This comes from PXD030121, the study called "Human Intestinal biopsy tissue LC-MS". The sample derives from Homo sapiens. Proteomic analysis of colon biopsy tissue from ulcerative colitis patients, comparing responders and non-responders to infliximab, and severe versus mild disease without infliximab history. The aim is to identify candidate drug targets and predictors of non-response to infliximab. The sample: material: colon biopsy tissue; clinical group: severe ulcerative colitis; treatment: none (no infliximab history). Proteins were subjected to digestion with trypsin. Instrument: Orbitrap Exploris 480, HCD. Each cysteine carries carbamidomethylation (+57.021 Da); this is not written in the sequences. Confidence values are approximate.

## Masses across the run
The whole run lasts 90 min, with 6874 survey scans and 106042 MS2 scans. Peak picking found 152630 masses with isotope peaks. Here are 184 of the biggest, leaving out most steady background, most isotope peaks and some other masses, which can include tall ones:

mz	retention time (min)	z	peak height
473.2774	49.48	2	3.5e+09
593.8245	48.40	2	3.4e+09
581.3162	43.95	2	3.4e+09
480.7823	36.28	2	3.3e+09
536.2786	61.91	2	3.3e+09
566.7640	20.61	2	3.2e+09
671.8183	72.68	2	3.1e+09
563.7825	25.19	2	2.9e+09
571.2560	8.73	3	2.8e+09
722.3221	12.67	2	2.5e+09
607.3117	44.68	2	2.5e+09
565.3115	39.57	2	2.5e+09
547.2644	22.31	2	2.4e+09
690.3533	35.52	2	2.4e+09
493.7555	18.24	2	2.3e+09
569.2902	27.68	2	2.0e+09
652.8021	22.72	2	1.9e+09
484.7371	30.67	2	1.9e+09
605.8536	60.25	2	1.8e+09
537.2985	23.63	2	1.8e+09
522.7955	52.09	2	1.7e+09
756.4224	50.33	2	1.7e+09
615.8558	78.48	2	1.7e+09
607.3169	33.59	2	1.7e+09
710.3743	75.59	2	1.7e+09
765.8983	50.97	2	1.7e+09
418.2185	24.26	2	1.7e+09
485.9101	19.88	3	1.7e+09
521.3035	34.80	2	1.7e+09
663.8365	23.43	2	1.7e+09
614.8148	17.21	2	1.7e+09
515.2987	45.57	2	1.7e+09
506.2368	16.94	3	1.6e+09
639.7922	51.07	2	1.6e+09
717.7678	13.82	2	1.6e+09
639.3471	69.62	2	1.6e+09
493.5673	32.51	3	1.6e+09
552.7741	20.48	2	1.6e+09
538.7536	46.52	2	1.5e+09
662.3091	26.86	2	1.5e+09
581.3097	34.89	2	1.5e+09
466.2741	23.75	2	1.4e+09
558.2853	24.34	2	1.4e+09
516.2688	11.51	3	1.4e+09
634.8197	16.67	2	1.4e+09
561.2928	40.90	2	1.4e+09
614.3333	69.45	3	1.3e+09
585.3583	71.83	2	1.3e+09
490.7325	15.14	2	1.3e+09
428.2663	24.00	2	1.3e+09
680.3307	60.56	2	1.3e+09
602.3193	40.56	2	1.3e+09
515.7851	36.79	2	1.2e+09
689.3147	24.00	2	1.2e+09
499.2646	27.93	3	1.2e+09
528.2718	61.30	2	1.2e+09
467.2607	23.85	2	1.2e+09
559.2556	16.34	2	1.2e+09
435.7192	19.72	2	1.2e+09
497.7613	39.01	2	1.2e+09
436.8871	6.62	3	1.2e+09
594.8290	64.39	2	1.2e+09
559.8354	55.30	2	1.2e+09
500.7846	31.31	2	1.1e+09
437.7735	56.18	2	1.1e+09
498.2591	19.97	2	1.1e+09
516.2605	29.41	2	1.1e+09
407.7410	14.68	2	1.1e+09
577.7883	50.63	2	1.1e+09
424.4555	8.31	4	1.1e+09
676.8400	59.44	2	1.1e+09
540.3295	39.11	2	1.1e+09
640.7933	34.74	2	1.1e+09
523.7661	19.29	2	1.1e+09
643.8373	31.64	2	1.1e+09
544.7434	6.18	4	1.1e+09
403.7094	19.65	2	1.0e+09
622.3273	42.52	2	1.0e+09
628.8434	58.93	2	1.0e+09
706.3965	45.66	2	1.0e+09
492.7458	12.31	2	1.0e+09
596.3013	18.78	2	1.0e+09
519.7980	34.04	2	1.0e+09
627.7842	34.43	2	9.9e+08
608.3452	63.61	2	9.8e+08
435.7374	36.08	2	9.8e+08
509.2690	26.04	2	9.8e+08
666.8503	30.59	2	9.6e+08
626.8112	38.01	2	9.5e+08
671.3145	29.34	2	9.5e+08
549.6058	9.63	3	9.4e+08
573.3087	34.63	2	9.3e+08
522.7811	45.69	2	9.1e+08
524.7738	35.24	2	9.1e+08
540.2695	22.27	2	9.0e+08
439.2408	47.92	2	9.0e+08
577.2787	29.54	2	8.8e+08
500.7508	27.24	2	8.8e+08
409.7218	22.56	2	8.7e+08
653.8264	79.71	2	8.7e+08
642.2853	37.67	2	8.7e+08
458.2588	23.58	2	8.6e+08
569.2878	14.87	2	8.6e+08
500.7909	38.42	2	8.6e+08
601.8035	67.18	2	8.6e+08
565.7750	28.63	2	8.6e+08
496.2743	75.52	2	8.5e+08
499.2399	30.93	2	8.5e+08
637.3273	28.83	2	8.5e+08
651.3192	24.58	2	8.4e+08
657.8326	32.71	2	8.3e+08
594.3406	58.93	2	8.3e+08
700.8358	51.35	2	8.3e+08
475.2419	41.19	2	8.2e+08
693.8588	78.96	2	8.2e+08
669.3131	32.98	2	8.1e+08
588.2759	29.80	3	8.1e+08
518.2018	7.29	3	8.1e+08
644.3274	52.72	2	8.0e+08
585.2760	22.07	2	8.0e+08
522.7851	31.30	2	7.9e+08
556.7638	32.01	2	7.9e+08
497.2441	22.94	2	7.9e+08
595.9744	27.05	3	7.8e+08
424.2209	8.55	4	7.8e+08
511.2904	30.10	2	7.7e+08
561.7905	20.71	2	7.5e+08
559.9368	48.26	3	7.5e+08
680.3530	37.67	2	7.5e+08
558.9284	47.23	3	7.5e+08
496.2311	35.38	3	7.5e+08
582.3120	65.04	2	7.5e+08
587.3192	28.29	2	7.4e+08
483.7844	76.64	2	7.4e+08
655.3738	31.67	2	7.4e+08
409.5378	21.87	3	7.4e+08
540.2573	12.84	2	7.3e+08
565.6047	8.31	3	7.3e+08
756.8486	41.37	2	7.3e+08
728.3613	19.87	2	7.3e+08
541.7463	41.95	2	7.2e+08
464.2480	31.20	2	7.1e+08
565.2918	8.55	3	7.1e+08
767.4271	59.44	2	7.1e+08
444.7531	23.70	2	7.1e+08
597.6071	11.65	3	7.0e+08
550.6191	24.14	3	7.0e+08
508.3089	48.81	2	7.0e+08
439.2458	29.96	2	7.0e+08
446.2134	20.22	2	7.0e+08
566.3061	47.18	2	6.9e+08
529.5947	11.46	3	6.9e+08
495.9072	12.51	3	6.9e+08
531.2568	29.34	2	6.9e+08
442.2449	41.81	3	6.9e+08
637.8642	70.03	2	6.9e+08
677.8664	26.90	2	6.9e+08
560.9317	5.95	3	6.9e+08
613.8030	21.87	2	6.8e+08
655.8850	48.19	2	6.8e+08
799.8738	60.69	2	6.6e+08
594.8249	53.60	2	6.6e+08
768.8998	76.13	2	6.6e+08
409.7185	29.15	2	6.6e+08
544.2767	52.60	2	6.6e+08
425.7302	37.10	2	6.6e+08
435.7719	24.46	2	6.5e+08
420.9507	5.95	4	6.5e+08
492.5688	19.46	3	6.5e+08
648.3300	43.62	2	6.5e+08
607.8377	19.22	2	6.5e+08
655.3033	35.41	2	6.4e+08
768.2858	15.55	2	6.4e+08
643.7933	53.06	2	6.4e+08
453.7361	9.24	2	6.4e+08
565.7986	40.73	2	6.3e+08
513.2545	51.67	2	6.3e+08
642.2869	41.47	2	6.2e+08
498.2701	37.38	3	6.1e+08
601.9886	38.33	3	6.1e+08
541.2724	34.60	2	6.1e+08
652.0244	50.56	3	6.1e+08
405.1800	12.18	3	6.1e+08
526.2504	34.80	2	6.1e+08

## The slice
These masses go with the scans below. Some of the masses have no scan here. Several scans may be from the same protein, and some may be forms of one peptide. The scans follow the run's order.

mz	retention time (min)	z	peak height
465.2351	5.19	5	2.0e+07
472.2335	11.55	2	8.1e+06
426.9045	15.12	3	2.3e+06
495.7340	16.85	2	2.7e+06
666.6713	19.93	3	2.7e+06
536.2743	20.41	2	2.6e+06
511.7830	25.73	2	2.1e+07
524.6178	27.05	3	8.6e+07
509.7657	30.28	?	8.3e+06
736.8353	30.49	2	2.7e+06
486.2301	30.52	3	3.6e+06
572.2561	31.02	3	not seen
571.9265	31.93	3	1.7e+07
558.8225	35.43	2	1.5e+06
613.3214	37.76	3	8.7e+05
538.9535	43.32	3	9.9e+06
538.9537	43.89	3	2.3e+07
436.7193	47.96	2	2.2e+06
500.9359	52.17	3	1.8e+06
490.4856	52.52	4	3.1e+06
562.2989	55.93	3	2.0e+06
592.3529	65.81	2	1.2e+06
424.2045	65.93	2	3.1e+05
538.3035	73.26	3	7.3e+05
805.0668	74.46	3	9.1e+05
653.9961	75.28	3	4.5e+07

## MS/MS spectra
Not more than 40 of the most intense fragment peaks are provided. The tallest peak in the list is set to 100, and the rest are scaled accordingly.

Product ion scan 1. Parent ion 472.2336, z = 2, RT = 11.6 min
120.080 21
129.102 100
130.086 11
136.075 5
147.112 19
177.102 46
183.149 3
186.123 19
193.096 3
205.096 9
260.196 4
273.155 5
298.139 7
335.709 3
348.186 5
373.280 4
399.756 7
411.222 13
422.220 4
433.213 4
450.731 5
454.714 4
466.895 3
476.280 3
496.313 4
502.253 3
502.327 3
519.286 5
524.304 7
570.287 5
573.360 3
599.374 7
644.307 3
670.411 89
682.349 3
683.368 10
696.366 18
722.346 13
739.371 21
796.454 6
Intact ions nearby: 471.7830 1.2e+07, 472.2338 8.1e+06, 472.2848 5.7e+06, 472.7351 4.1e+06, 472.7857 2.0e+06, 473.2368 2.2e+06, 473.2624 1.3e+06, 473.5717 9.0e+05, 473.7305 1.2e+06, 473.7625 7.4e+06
Peaks accounted for: y1 at 147.11; y3 at 348.19; y4 at 519.29; y5 at 682.35; y6 at 739.37; b2 at 205.10; y1-H2O at 129.10; y1-NH3 at 130.09; y6-NH3 at 722.35; a2 at 177.10; Imm-F at 120.08; Imm-Y at 136.08
Peptide matches:
#1 GFGYK[Carbamyl]NSK - 0.90
From: Peptidyl-prolyl cis-trans isomerase B (PPIB, P23284)

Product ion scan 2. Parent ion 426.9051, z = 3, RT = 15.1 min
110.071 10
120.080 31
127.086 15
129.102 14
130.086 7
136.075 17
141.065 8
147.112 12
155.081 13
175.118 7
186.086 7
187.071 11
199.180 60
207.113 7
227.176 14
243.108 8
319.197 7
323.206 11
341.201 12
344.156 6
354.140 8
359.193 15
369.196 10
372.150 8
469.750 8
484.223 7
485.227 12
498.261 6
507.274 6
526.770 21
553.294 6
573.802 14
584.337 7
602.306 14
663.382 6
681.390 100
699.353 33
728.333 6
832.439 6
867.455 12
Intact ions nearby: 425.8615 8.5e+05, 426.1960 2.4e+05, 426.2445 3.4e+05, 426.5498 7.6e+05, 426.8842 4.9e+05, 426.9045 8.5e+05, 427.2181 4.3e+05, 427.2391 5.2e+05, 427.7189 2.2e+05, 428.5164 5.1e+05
Peaks accounted for: y1 at 147.11; y3 at 359.19; y5 at 584.34; y6 at 681.39; y6++ at 341.20; y8 at 867.46; y9++ at 469.75; y10++ at 498.26; y11++ at 526.77; b2 at 227.18; y1-H2O at 129.10; y1-NH3 at 130.09; y6-H2O at 663.38; b4-H2O at 323.21; a2 at 199.18; int(GGA) at 186.09; int(GE) at 187.07; int(GGAG) at 243.11
Peptide matches:
#1 LLGGAGEPPKPDK - 0.99
From: Proline-rich protein 15 (PRR15, Q8IV56)

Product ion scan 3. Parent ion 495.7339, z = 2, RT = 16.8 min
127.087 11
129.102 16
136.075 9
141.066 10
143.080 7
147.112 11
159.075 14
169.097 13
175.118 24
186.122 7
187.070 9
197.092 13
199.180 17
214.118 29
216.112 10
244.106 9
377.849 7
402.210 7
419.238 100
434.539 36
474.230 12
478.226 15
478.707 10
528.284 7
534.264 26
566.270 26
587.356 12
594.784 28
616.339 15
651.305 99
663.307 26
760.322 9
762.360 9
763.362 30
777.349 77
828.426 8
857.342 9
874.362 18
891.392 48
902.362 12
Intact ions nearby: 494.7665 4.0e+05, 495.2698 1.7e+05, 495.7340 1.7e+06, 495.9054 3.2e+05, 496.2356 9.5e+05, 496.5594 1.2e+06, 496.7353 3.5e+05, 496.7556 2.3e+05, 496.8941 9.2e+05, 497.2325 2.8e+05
Peaks accounted for: y1 at 175.12; y3 at 419.24; y4 at 534.26; y5 at 663.31; y6 at 777.35; y7 at 891.39; b2 at 214.12; y3-NH3 at 402.21; y6-NH3 at 760.32; y7-NH3 at 874.36; b2-NH3 at 197.09; a2 at 186.12
Peptide matches:
#1 VNNEDPFR - 0.99
From: Epidermal growth factor receptor substrate 15 (EPS15, P42566)

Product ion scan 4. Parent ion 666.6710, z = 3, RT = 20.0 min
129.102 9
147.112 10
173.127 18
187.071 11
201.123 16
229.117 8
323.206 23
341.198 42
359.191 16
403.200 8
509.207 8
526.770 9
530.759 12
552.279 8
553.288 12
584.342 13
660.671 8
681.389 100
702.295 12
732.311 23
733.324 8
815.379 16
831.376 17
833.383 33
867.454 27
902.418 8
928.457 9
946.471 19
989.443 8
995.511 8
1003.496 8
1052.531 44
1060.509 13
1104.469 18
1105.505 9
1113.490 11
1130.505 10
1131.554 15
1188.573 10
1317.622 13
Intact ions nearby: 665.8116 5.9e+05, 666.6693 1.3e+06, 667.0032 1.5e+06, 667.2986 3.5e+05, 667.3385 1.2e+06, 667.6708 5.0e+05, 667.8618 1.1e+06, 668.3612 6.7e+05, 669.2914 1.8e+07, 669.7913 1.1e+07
Against scan 2, this peptide measures about 719.30 Da heavier. The peaks in common include scan 2's y1, y3, y5, y6, y6++, y8 and y11++. Moved by the same mass: scan 2's b2 to 946.47 (b8 here).
Peaks accounted for: y1 at 147.11; y3 at 359.19; y5 at 584.34; y6 at 681.39; y6++ at 341.20; y8 at 867.45; y10 at 995.51; y11 at 1052.53; y11++ at 526.77; b4 at 509.21; b7 at 833.38; b8 at 946.47; b9 at 1003.50; b10 at 1060.51; b10++ at 530.76; b11 at 1131.55; b12 at 1188.57; b13 at 1317.62; y1-H2O at 129.10; b6-H2O at 702.30; b7-H2O at 815.38; b8-H2O at 928.46; precursor-H2O+++ at 660.67; int(GE) at 187.07; int(PPK) at 323.21
Peptide matches:
#1 ENQHPNLLGGAGEPPKPDK - 0.99
From: Proline-rich protein 15 (PRR15, Q8IV56)

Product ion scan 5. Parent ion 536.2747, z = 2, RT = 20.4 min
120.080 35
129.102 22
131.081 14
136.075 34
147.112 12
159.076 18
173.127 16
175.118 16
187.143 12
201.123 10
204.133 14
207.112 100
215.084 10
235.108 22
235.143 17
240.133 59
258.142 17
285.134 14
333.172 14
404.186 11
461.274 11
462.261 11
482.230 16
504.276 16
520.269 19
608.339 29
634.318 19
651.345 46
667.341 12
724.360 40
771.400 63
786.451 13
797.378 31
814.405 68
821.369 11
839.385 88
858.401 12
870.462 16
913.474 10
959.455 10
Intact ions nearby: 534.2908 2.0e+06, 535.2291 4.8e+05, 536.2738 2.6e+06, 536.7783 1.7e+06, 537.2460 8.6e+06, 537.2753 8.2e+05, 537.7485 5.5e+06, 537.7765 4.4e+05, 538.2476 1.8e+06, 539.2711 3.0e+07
Peaks accounted for: y1 at 147.11; y2 at 204.13; y3 at 333.17; y4 at 504.28; y5 at 651.35; y6 at 814.41; y7 at 913.47; b2 at 159.08; b3 at 258.14; y1-H2O at 129.10; y5-NH3 at 634.32; y6-NH3 at 797.38; b3-H2O at 240.13; a2 at 131.08; int(TV-CO) at 173.13; int(TV) at 201.12; Imm-F at 120.08; Imm-Y at 136.08
Peptide matches:
#1 GTVYFK[Carbamyl]EGK - 0.90
From: Peptidyl-prolyl cis-trans isomerase FKBP4 (FKBP4, Q02790)

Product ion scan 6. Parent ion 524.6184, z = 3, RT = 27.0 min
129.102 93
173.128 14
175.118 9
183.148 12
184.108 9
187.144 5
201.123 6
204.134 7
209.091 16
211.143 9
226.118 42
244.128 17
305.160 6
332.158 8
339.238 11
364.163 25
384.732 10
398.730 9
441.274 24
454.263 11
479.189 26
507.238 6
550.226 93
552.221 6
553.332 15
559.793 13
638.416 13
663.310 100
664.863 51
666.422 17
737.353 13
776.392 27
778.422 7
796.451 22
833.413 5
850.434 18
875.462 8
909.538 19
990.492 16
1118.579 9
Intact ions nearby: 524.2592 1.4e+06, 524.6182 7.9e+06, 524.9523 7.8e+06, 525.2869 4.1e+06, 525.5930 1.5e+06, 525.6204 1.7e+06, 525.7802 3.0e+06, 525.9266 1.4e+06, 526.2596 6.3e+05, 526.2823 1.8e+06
Peaks accounted for: y2 at 204.13; y3 at 364.16; y4 at 479.19; y5 at 550.23; y6 at 663.31; y6++ at 332.16; y7 at 776.39; y8 at 875.46; y9 at 990.49; y10 at 1118.58; y10++ at 559.79; y12++ at 664.86; b2 at 244.13; b4 at 454.26; b7 at 796.45; b7++ at 398.73; b8 at 909.54; y1-H2O at 129.10; b2-H2O at 226.12; int(PL-CO) at 183.15; int(PL) at 211.14; int(KPL) at 339.24; int(PLKDV) at 553.33
Peptide matches:
#1 DKPLKDVIIADCGK - 0.99
From: Peptidyl-prolyl cis-trans isomerase B (PPIB, P23284)

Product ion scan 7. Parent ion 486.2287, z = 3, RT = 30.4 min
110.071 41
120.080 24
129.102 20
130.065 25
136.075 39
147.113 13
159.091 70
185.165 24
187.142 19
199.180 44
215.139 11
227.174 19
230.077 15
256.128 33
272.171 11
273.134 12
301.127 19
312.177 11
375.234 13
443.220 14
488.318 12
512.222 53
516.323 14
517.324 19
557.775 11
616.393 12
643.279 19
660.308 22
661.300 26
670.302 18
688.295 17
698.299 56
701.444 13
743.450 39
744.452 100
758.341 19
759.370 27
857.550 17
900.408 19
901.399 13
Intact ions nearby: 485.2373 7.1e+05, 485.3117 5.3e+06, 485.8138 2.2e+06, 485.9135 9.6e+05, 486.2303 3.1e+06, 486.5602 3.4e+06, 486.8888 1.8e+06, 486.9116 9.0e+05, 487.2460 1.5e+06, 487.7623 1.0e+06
Peaks accounted for: y1 at 147.11; y7 at 660.31; y8 at 759.37; b2 at 301.13; b5 at 512.22; b6 at 698.30; y1-H2O at 129.10; y5-NH3 at 443.22; y7-NH3 at 643.28; a2 at 273.13; a6 at 670.30; Imm-H at 110.07; Imm-Y at 136.08; Imm-W at 159.09
Peptide matches:
#1 HYGPGWVS[Dehydrated]MANAGK - 0.40
From: Peptidyl-prolyl cis-trans isomerase B (PPIB, P23284), if the peptide is right

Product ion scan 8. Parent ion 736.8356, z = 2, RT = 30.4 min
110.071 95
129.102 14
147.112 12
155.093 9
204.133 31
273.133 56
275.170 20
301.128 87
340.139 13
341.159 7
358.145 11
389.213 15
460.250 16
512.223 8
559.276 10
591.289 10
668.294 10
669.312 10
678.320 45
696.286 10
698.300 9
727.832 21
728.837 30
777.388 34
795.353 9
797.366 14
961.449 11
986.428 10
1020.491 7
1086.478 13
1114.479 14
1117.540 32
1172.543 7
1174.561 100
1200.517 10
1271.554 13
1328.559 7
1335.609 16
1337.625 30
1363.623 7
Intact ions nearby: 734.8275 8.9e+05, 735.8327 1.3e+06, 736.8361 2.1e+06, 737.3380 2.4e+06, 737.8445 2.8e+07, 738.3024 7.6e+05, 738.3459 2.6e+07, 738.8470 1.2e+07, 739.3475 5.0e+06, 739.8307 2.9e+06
Peaks accounted for: y1 at 147.11; y2 at 204.13; y3 at 275.17; y4 at 389.21; y5 at 460.25; y9 at 961.45; y12 at 1172.54; y13 at 1335.61; b2 at 301.13; b3 at 358.15; b5 at 512.22; b6 at 698.30; b7 at 797.37; y1-H2O at 129.10; b3-H2O at 340.14; a2 at 273.13; precursor-H2O++ at 727.83; int(PGW) at 341.16; Imm-H at 110.07
Peptide matches:
#1 HYGPGWVS[Dehydrated]M[Oxidation]ANAGK - 0.60
#2 HYGPGW[Oxidation]VS[Dehydrated]MANAGK - 0.20
#3 HYGP[Oxidation]GWVS[Dehydrated]MANAGK - 0.05
Too few site-determining ions to place the modification firmly.
From: Peptidyl-prolyl cis-trans isomerase B (PPIB, P23284)

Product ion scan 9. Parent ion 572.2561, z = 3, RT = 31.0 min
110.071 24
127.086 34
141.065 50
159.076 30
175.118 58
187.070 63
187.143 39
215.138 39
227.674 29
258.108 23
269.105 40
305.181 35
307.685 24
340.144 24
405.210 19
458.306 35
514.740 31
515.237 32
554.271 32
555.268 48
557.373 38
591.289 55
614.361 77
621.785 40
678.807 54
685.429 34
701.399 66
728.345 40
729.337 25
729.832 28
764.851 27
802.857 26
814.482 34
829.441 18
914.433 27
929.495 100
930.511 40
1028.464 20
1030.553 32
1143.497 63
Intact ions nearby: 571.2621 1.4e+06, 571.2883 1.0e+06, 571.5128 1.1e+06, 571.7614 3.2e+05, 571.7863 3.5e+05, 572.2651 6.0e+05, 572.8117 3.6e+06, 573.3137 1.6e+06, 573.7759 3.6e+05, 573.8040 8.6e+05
Peaks accounted for: y1 at 175.12; y3 at 405.21; y4 at 591.29; y5 at 728.35; y6 at 914.43; y7 at 1028.46; y7++ at 514.74; y8 at 1143.50; y9++ at 621.79; y10++ at 678.81; y11++ at 729.34; y12++ at 764.85; b2 at 187.07; b3 at 258.11; a2 at 159.08; Imm-H at 110.07; y7++ 13C at 515.24; y11++ 13C at 729.83
Peptide matches:
#1 ADATNVN[Deamidated]NWHWTER - 0.95
From: Activator of 90 kDa heat shock protein ATPase homolog 1 (AHSA1, O95433)

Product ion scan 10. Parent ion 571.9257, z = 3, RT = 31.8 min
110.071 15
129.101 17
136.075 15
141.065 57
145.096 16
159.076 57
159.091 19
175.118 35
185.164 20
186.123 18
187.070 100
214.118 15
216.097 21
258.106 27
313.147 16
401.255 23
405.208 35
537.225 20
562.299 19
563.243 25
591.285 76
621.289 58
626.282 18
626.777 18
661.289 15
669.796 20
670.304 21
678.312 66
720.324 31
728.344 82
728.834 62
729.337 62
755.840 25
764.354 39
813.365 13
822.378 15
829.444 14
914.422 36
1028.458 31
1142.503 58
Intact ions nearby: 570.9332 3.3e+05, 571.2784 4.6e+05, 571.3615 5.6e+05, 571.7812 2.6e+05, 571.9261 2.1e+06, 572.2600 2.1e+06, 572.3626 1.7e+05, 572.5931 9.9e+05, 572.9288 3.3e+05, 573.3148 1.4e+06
Against scan 9, the neutral mass is about 0.99 Da lighter. Recurring here: scan 9's b2, b3, y1, y3, y4, y5, y6 and y7. Moved by the same mass, divided by the ion's charge: that scan's y8 to 1142.50, y9++ to 621.29, y10++ to 678.31, y11++ to 728.83, y12++ to 764.35.
Peaks accounted for: y1 at 175.12; y3 at 405.21; y4 at 591.29; y5 at 728.34; y6 at 914.42; y7 at 1028.46; y8 at 1142.50; y9++ at 621.29; y10++ at 678.31; y11++ at 728.83; y12++ at 764.35; b2 at 187.07; b3 at 258.11; y8-NH3++ at 563.24; y10-NH3++ at 669.80; y11-NH3++ at 720.32; y12-NH3++ at 755.84; a2 at 159.08; int(NV-CO) at 186.12; int(NV) at 214.12; int(TN) at 216.10; Imm-H at 110.07; Imm-W at 159.09; y11++ 13C at 729.34
Peptide matches:
#1 ADATNVNNWHWTER - 0.99
From: Activator of 90 kDa heat shock protein ATPase homolog 1 (AHSA1, O95433)

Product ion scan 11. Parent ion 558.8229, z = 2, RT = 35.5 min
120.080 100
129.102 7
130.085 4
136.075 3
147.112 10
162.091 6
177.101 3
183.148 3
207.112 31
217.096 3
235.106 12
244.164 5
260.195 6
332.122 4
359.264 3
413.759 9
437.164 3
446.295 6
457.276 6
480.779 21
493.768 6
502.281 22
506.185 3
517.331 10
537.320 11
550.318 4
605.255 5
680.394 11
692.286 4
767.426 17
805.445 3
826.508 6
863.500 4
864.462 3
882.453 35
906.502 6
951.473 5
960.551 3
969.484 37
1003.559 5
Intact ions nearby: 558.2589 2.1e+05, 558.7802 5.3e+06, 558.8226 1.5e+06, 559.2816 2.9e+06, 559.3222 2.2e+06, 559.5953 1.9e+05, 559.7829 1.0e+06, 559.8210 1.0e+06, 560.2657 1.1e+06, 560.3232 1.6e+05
Peaks accounted for: y1 at 147.11; y2 at 260.20; y7 at 906.50; y8 at 1003.56; y8++ at 502.28; y1-H2O at 129.10; y1-NH3 at 130.09; y8-NH3++ at 493.77; a2 at 183.15
Peptide matches:
#1 IPTCK[Carbamyl]ITLK - 0.65
From: Activator of 90 kDa heat shock protein ATPase homolog 1 (AHSA1, O95433), if the peptide is right

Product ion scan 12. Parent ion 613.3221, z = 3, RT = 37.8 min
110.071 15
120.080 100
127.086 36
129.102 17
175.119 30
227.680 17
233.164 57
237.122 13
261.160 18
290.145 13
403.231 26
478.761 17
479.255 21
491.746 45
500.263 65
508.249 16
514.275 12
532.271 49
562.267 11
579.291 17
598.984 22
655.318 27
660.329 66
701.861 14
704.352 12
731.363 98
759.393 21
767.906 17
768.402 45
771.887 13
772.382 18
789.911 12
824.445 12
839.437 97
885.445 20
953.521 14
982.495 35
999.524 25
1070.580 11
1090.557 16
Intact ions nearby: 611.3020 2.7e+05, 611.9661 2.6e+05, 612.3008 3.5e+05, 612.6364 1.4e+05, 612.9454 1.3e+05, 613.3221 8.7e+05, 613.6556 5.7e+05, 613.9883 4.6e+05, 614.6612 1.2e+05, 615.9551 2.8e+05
Peaks accounted for: y1 at 175.12; y2 at 290.15; y3 at 403.23; y4 at 532.27; y5 at 660.33; y6 at 731.36; y8 at 999.52; y8++ at 500.26; b2 at 261.16; b5 at 655.32; b6 at 768.40; b7 at 839.44; y7-NH3 at 885.45; y8-NH3 at 982.50; y8-NH3++ at 491.75; b9-NH3 at 1090.56; a2 at 233.16; int(LQEH) at 508.25; Imm-H at 110.07; Imm-F at 120.08
Peptide matches:
#1 FLQEHLAPK[Carbamyl]AQEIDR - 0.90
From: Isovaleryl-CoA dehydrogenase, mitochondrial (IVD, P26440)

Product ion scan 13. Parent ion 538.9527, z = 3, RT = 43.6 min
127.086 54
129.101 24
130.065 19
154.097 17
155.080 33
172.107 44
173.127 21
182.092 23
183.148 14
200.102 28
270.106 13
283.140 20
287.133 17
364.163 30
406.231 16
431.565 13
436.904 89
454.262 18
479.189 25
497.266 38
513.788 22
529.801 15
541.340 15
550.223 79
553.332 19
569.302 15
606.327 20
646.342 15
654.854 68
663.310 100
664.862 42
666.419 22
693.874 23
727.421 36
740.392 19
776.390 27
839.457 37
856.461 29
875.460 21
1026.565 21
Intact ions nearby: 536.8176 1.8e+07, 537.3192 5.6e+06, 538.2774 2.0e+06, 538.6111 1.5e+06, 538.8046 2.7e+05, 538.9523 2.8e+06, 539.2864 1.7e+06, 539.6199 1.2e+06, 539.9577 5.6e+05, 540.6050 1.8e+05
Relative to scan 6, the neutral mass is about 43.00 Da heavier. Recurring here: scan 6's y3, y4, y5, y6, y7, y8 and y12++. Shifted by that mass: scan 6's b2 to 287.13, b4 to 497.27, b7 to 839.46.
Peaks accounted for: y3 at 364.16; y4 at 479.19; y5 at 550.22; y6 at 663.31; y7 at 776.39; y8 at 875.46; y12++ at 664.86; b2 at 287.13; b4 at 497.27; b6 at 740.39; b7 at 839.46; y1-H2O at 129.10; b2-NH3 at 270.11; int(PLKD) at 454.26; int(PLKDV) at 553.33; int(PLKDVI) at 666.42
Peptide matches:
#1 DK[Carbamyl]PLKDVIIADCGK - 0.60
#2 [Carbamyl]-DKPLKDVIIADCGK - 0.25
Too few site-determining ions to place the modification firmly.
From: Peptidyl-prolyl cis-trans isomerase B (PPIB, P23284)

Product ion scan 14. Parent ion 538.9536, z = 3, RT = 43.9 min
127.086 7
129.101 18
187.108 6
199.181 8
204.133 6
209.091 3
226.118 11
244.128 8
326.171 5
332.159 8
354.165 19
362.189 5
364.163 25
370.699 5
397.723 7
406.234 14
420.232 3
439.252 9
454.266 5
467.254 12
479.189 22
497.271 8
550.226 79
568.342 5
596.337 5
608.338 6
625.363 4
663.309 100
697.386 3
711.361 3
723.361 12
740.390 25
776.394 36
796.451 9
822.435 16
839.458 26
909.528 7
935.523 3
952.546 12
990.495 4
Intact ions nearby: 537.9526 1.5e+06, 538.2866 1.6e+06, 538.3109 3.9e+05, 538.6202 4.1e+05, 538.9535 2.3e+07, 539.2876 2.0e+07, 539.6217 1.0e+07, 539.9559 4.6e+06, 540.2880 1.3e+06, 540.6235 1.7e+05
Compared with scan 6, the neutral mass is about 43.01 Da heavier. Shared peaks include that scan's y2, y3, y4, y5, y6, y6++, y7 and y9. Moved by the same mass, divided by the ion's charge: scan 6's b7 to 839.46, b7++ to 420.23, b8 to 952.55.
Peaks accounted for: y2 at 204.13; y3 at 364.16; y4 at 479.19; y5 at 550.23; y6 at 663.31; y6++ at 332.16; y7 at 776.39; y9 at 990.50; b2 at 244.13; b4 at 454.27; b5 at 625.36; b6 at 740.39; b6++ at 370.70; b7 at 839.46; b7++ at 420.23; b8 at 952.55; y1-H2O at 129.10; y2-NH3 at 187.11; b2-H2O at 226.12; b5-NH3 at 608.34; b6-NH3 at 723.36; b6-NH3++ at 362.19; b7-NH3 at 822.44; b8-NH3 at 935.52; int(PLK[Carbamyl]D) at 497.27; int(PLK[Carbamyl]DV) at 596.34
Peptide matches:
#1 DKPLK[Carbamyl]DVIIADCGK - 0.90
From: Peptidyl-prolyl cis-trans isomerase B (PPIB, P23284)

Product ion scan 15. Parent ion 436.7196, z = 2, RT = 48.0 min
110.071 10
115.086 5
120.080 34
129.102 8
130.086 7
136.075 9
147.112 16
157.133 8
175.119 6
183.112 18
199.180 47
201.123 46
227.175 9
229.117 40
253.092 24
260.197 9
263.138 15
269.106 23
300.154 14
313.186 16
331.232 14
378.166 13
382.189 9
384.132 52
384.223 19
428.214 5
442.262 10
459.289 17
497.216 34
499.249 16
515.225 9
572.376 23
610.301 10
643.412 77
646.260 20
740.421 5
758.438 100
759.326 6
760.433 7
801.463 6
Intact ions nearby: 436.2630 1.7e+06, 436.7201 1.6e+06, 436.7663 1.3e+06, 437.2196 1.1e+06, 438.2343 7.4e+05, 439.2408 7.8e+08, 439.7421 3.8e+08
Peaks accounted for: y2 at 263.14; y3 at 378.17; y4 at 515.23; y5 at 646.26; b2 at 227.18; b5 at 610.30; y4-H2O at 497.22; a2 at 199.18; int(IMH) at 382.19; int(MHD) at 384.13; Imm-H at 110.07; Imm-F at 120.08
Peptide matches:
#1 IIMHDPF - 0.95
From: Phosphoenolpyruvate carboxykinase [GTP], mitochondrial (PCK2, Q16822) (or a close relative)

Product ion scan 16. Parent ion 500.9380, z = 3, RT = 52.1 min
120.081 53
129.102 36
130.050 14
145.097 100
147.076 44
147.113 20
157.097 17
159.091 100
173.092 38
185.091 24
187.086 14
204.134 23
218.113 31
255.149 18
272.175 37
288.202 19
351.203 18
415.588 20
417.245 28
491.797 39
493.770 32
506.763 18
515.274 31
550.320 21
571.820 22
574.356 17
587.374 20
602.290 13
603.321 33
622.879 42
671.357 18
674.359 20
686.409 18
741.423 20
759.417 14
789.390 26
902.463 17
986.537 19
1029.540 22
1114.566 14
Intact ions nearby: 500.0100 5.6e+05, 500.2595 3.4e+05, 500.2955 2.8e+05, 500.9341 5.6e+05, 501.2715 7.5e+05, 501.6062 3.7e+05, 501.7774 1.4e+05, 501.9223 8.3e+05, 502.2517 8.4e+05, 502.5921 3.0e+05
Peaks accounted for: y1 at 147.11; y2 at 204.13; y3 at 351.20; y6 at 686.41; y9 at 1029.54; y9++ at 515.27; y10++ at 571.82; b2 at 173.09; y1-H2O at 129.10; y9-NH3++ at 506.76; a2 at 145.10; Imm-F at 120.08; Imm-W at 159.09
Peptide matches:
#1 TAWLDGK[Carbamyl]HVVFGK - 0.85
From: Peptidyl-prolyl cis-trans isomerase B (PPIB, P23284)

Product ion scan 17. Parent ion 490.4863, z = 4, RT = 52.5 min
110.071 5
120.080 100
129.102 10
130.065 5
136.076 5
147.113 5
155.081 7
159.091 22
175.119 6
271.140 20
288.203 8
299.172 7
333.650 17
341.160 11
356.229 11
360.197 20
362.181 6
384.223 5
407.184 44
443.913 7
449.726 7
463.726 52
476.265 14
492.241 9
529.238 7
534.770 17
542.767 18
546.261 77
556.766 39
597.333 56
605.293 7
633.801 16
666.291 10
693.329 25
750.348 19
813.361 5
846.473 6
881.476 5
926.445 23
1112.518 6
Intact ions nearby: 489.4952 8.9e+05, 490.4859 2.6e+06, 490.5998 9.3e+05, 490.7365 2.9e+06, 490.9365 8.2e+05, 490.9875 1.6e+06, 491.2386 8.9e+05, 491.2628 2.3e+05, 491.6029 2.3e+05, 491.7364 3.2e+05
Peaks accounted for: y1 at 175.12; y3 at 360.20; y5 at 546.26; y6 at 693.33; y7 at 750.35; b5 at 529.24; b6 at 666.29; b6++ at 333.65; b7 at 813.36; b7++ at 407.18; b8 at 926.45; b8++ at 463.73; b9 at 1112.52; b9++ at 556.77; b10++ at 605.29; b11++ at 633.80; int(PG) at 155.08; int(WPG) at 341.16; Imm-H at 110.07; Imm-F at 120.08; Imm-W at 159.09
Peptide matches:
#1 RDEAGHFLWPGFGENAR - 0.99
From: Phosphoenolpyruvate carboxykinase [GTP], mitochondrial (PCK2, Q16822)

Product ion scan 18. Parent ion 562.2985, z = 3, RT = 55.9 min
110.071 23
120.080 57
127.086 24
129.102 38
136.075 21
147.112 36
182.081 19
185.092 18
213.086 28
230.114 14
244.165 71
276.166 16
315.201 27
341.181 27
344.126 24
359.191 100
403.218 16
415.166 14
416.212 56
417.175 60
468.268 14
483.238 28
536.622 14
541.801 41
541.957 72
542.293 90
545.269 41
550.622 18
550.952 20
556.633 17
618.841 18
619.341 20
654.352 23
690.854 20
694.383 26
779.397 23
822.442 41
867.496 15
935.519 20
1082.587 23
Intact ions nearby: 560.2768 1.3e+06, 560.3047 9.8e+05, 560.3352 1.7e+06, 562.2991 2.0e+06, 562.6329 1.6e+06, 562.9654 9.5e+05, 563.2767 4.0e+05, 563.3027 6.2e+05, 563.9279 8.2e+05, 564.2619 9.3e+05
Peaks accounted for: y1 at 147.11; y2 at 244.17; y3 at 315.20; y6 at 694.38; y7 at 822.44; y8 at 935.52; y8++ at 468.27; y9 at 1082.59; y9++ at 541.80; b2 at 230.11; y1-H2O at 129.10; y10-NH3++ at 618.84; y11-NH3++ at 654.35; b2-NH3 at 213.09; b3-NH3 at 344.13; b4-NH3 at 415.17; Imm-H at 110.07; Imm-F at 120.08; y10-NH3++ 13C at 619.34
Peptide matches:
#1 QTMAK[Carbamyl]FLQEHLAPK - 0.90
From: Isovaleryl-CoA dehydrogenase, mitochondrial (IVD, P26440)

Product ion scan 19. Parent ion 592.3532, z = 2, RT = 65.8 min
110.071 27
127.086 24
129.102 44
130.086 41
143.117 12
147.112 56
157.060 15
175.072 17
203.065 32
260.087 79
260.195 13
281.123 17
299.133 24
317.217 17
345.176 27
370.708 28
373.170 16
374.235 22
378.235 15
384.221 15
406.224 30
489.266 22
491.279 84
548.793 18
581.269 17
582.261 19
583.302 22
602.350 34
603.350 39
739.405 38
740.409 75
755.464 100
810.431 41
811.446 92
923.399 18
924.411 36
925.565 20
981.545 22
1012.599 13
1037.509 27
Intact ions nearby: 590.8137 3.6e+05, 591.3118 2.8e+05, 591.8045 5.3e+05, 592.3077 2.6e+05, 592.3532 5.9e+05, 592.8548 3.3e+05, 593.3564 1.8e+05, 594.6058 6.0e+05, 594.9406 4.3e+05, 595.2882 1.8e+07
Peaks accounted for: y1 at 147.11; y3 at 317.22; y7 at 755.46; y7++ at 378.24; y9 at 925.57; y10 at 1012.60; y1-H2O at 129.10; y1-NH3 at 130.09; b3-NH3 at 299.13
Peptide matches:
#1 K[Carbamyl]SGLPDLILGK - 0.85
From: Epidermal growth factor receptor substrate 15 (EPS15, P42566)

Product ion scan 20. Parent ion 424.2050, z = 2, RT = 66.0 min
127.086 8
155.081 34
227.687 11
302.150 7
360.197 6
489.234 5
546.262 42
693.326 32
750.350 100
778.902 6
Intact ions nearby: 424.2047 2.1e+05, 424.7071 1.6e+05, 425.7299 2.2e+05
Relative to scan 17, this peptide measures about 1111.52 Da lighter. Recurring here: that scan's y3, y5, y6 and y7.
Peaks accounted for: y3 at 360.20; y4 at 489.23; y5 at 546.26; y6 at 693.33; y7 at 750.35; b2 at 155.08; b3 at 302.15; a2 at 127.09
Peptide matches:
#1 PGFGENAR - 0.99
From: Phosphoenolpyruvate carboxykinase [GTP], mitochondrial (PCK2, Q16822)

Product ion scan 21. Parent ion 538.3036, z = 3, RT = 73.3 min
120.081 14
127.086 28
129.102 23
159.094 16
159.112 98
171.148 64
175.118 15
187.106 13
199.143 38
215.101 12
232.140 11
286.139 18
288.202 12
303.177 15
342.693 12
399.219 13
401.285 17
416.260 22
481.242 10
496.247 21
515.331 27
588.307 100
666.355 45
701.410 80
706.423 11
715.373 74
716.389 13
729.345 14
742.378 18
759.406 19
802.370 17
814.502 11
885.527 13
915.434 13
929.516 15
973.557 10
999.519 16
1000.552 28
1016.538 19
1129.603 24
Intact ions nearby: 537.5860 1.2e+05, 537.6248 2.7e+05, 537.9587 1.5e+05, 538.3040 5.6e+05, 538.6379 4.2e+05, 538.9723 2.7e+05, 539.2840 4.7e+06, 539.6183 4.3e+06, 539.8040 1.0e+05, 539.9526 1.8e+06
Peaks accounted for: y1 at 175.12; y2 at 232.14; y3 at 303.18; y4 at 416.26; y6 at 588.31; y7 at 759.41; y9 at 929.52; y10 at 1016.54; b2 at 199.14; y7-NH3 at 742.38; y10-NH3 at 999.52; a2 at 171.15; int(VDA) at 286.14; int(VDAL) at 399.22
Peptide matches:
#1 VVVDALSGLK[Carbamyl]GDLAGR - 0.90
From: Creatine kinase U-type, mitochondrial (CKMT1A, P12532)

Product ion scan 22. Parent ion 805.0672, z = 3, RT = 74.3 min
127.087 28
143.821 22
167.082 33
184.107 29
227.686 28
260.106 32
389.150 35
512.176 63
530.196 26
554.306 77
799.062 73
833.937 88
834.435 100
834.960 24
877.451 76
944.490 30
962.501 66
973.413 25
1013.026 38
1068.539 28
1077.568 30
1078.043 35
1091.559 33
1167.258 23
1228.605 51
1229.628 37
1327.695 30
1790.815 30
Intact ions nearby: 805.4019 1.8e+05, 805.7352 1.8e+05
Peaks accounted for: y5 at 554.31; y8 at 944.49; y9 at 1091.56; y10 at 1228.61; y11 at 1327.70; y14++ at 833.94; y15++ at 877.45; y17++ at 962.50; y18++ at 1013.03; y19++ at 1077.57; b2 at 260.11; b3 at 389.15; b9 at 973.41; y19-H2O++ at 1068.54; b5-NH3 at 530.20; precursor-H2O+++ at 799.06; y14++ 13C at 834.44
Peptide matches:
#1 QMETGLSPEIVHFNLYPQPGR - 0.99
From: Endoplasmic reticulum mannosyl-oligosaccharide 1,2-alpha-mannosidase (MAN1B1, Q9UKM7)

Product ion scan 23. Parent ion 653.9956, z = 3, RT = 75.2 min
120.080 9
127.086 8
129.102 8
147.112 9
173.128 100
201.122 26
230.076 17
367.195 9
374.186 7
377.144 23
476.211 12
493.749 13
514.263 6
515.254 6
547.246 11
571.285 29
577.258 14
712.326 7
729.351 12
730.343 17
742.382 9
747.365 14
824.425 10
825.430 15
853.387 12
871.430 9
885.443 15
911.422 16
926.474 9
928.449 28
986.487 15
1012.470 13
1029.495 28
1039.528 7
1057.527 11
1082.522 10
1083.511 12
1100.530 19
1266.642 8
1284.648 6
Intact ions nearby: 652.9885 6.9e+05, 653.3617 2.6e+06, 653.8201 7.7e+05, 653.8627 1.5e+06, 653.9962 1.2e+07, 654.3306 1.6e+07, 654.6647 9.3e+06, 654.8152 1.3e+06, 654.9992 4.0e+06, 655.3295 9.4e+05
Peaks accounted for: y1 at 147.11; y3 at 367.20; y4 at 514.26; y5 at 571.29; y6 at 742.38; y7 at 871.43; y8 at 928.45; y9 at 1029.50; y9++ at 515.25; y10 at 1100.53; y12 at 1284.65; b2 at 201.12; b5 at 577.26; b7 at 747.37; y1-H2O at 129.10; y8-NH3 at 911.42; y9-NH3 at 1012.47; y10-H2O at 1082.52; y10-NH3 at 1083.51; y12-H2O at 1266.64; b7-H2O at 729.35; b7-NH3 at 730.34; a2 at 173.13; int(DN) at 230.08; int(DNF) at 377.14; int(VDNF) at 476.21; Imm-F at 120.08
Peptide matches:
#1 TVDNFVALATGEK[Carbamyl]GFGYK - 0.90
From: Peptidyl-prolyl cis-trans isomerase B (PPIB, P23284)

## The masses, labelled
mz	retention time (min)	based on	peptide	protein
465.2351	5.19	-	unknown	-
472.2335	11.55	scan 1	GFGYK[Carbamyl]NSK	PPIB
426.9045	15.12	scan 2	LLGGAGEPPKPDK	PRR15
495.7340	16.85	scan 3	VNNEDPFR	EPS15
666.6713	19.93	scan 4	ENQHPNLLGGAGEPPKPDK	PRR15
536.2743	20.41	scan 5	GTVYFK[Carbamyl]EGK	FKBP4
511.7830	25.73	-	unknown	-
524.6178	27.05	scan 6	DKPLKDVIIADCGK	PPIB
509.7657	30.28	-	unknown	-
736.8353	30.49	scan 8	HYGPGWVS[Dehydrated]M[Oxidation]ANAGK (site uncertain)	PPIB
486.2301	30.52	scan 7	HYGPGWVS[Dehydrated]MANAGK (only a guess)	PPIB, if the peptide is right
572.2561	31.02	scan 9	ADATNVN[Deamidated]NWHWTER	AHSA1
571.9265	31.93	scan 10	ADATNVNNWHWTER	AHSA1
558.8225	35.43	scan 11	IPTCK[Carbamyl]ITLK (uncertain)	AHSA1, if the peptide is right
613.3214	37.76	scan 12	FLQEHLAPK[Carbamyl]AQEIDR	IVD
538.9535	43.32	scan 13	DK[Carbamyl]PLKDVIIADCGK (site uncertain)	PPIB
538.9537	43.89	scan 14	DKPLK[Carbamyl]DVIIADCGK	PPIB
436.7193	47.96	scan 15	IIMHDPF	PCK2 (or a close relative)
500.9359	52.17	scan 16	TAWLDGK[Carbamyl]HVVFGK	PPIB
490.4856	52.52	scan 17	RDEAGHFLWPGFGENAR	PCK2
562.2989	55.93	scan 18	QTMAK[Carbamyl]FLQEHLAPK	IVD
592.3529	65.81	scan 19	K[Carbamyl]SGLPDLILGK	EPS15
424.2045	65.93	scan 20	PGFGENAR	PCK2
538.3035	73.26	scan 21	VVVDALSGLK[Carbamyl]GDLAGR	CKMT1A
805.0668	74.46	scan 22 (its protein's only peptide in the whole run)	QMETGLSPEIVHFNLYPQPGR	MAN1B1 (rests on one peptide)
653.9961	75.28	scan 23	TVDNFVALATGEK[Carbamyl]GFGYK	PPIB

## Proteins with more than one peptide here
- Scans 1, 6, 8, 13, 14, 16 and 23: 5 peptides of Peptidyl-prolyl cis-trans isomerase B (PPIB, P23284). These scans cover residues 72-92, 132-145, 159-171 and 191-204 of its 216 residues. Scan 7 may belong here too.
- Scans 2 and 4: 2 peptides of Proline-rich protein 15 (PRR15, Q8IV56). These scans cover residues 58-76 of its 129 residues.
- Scans 3 and 19: 2 peptides of Epidermal growth factor receptor substrate 15 (EPS15, P42566). These scans cover residues 45-55 and 733-740 of its 896 residues.
- Scans 12 and 18: 2 peptides of Isovaleryl-CoA dehydrogenase, mitochondrial (IVD, P26440). These scans cover residues 54-73 of its 426 residues.
- Scans 15, 17 and 20: 3 peptides of Phosphoenolpyruvate carboxykinase [GTP], mitochondrial (PCK2, Q16822). These scans cover residues 492-498 and 537-553 of its 640 residues. 1 of the peptides could also come from a close relative.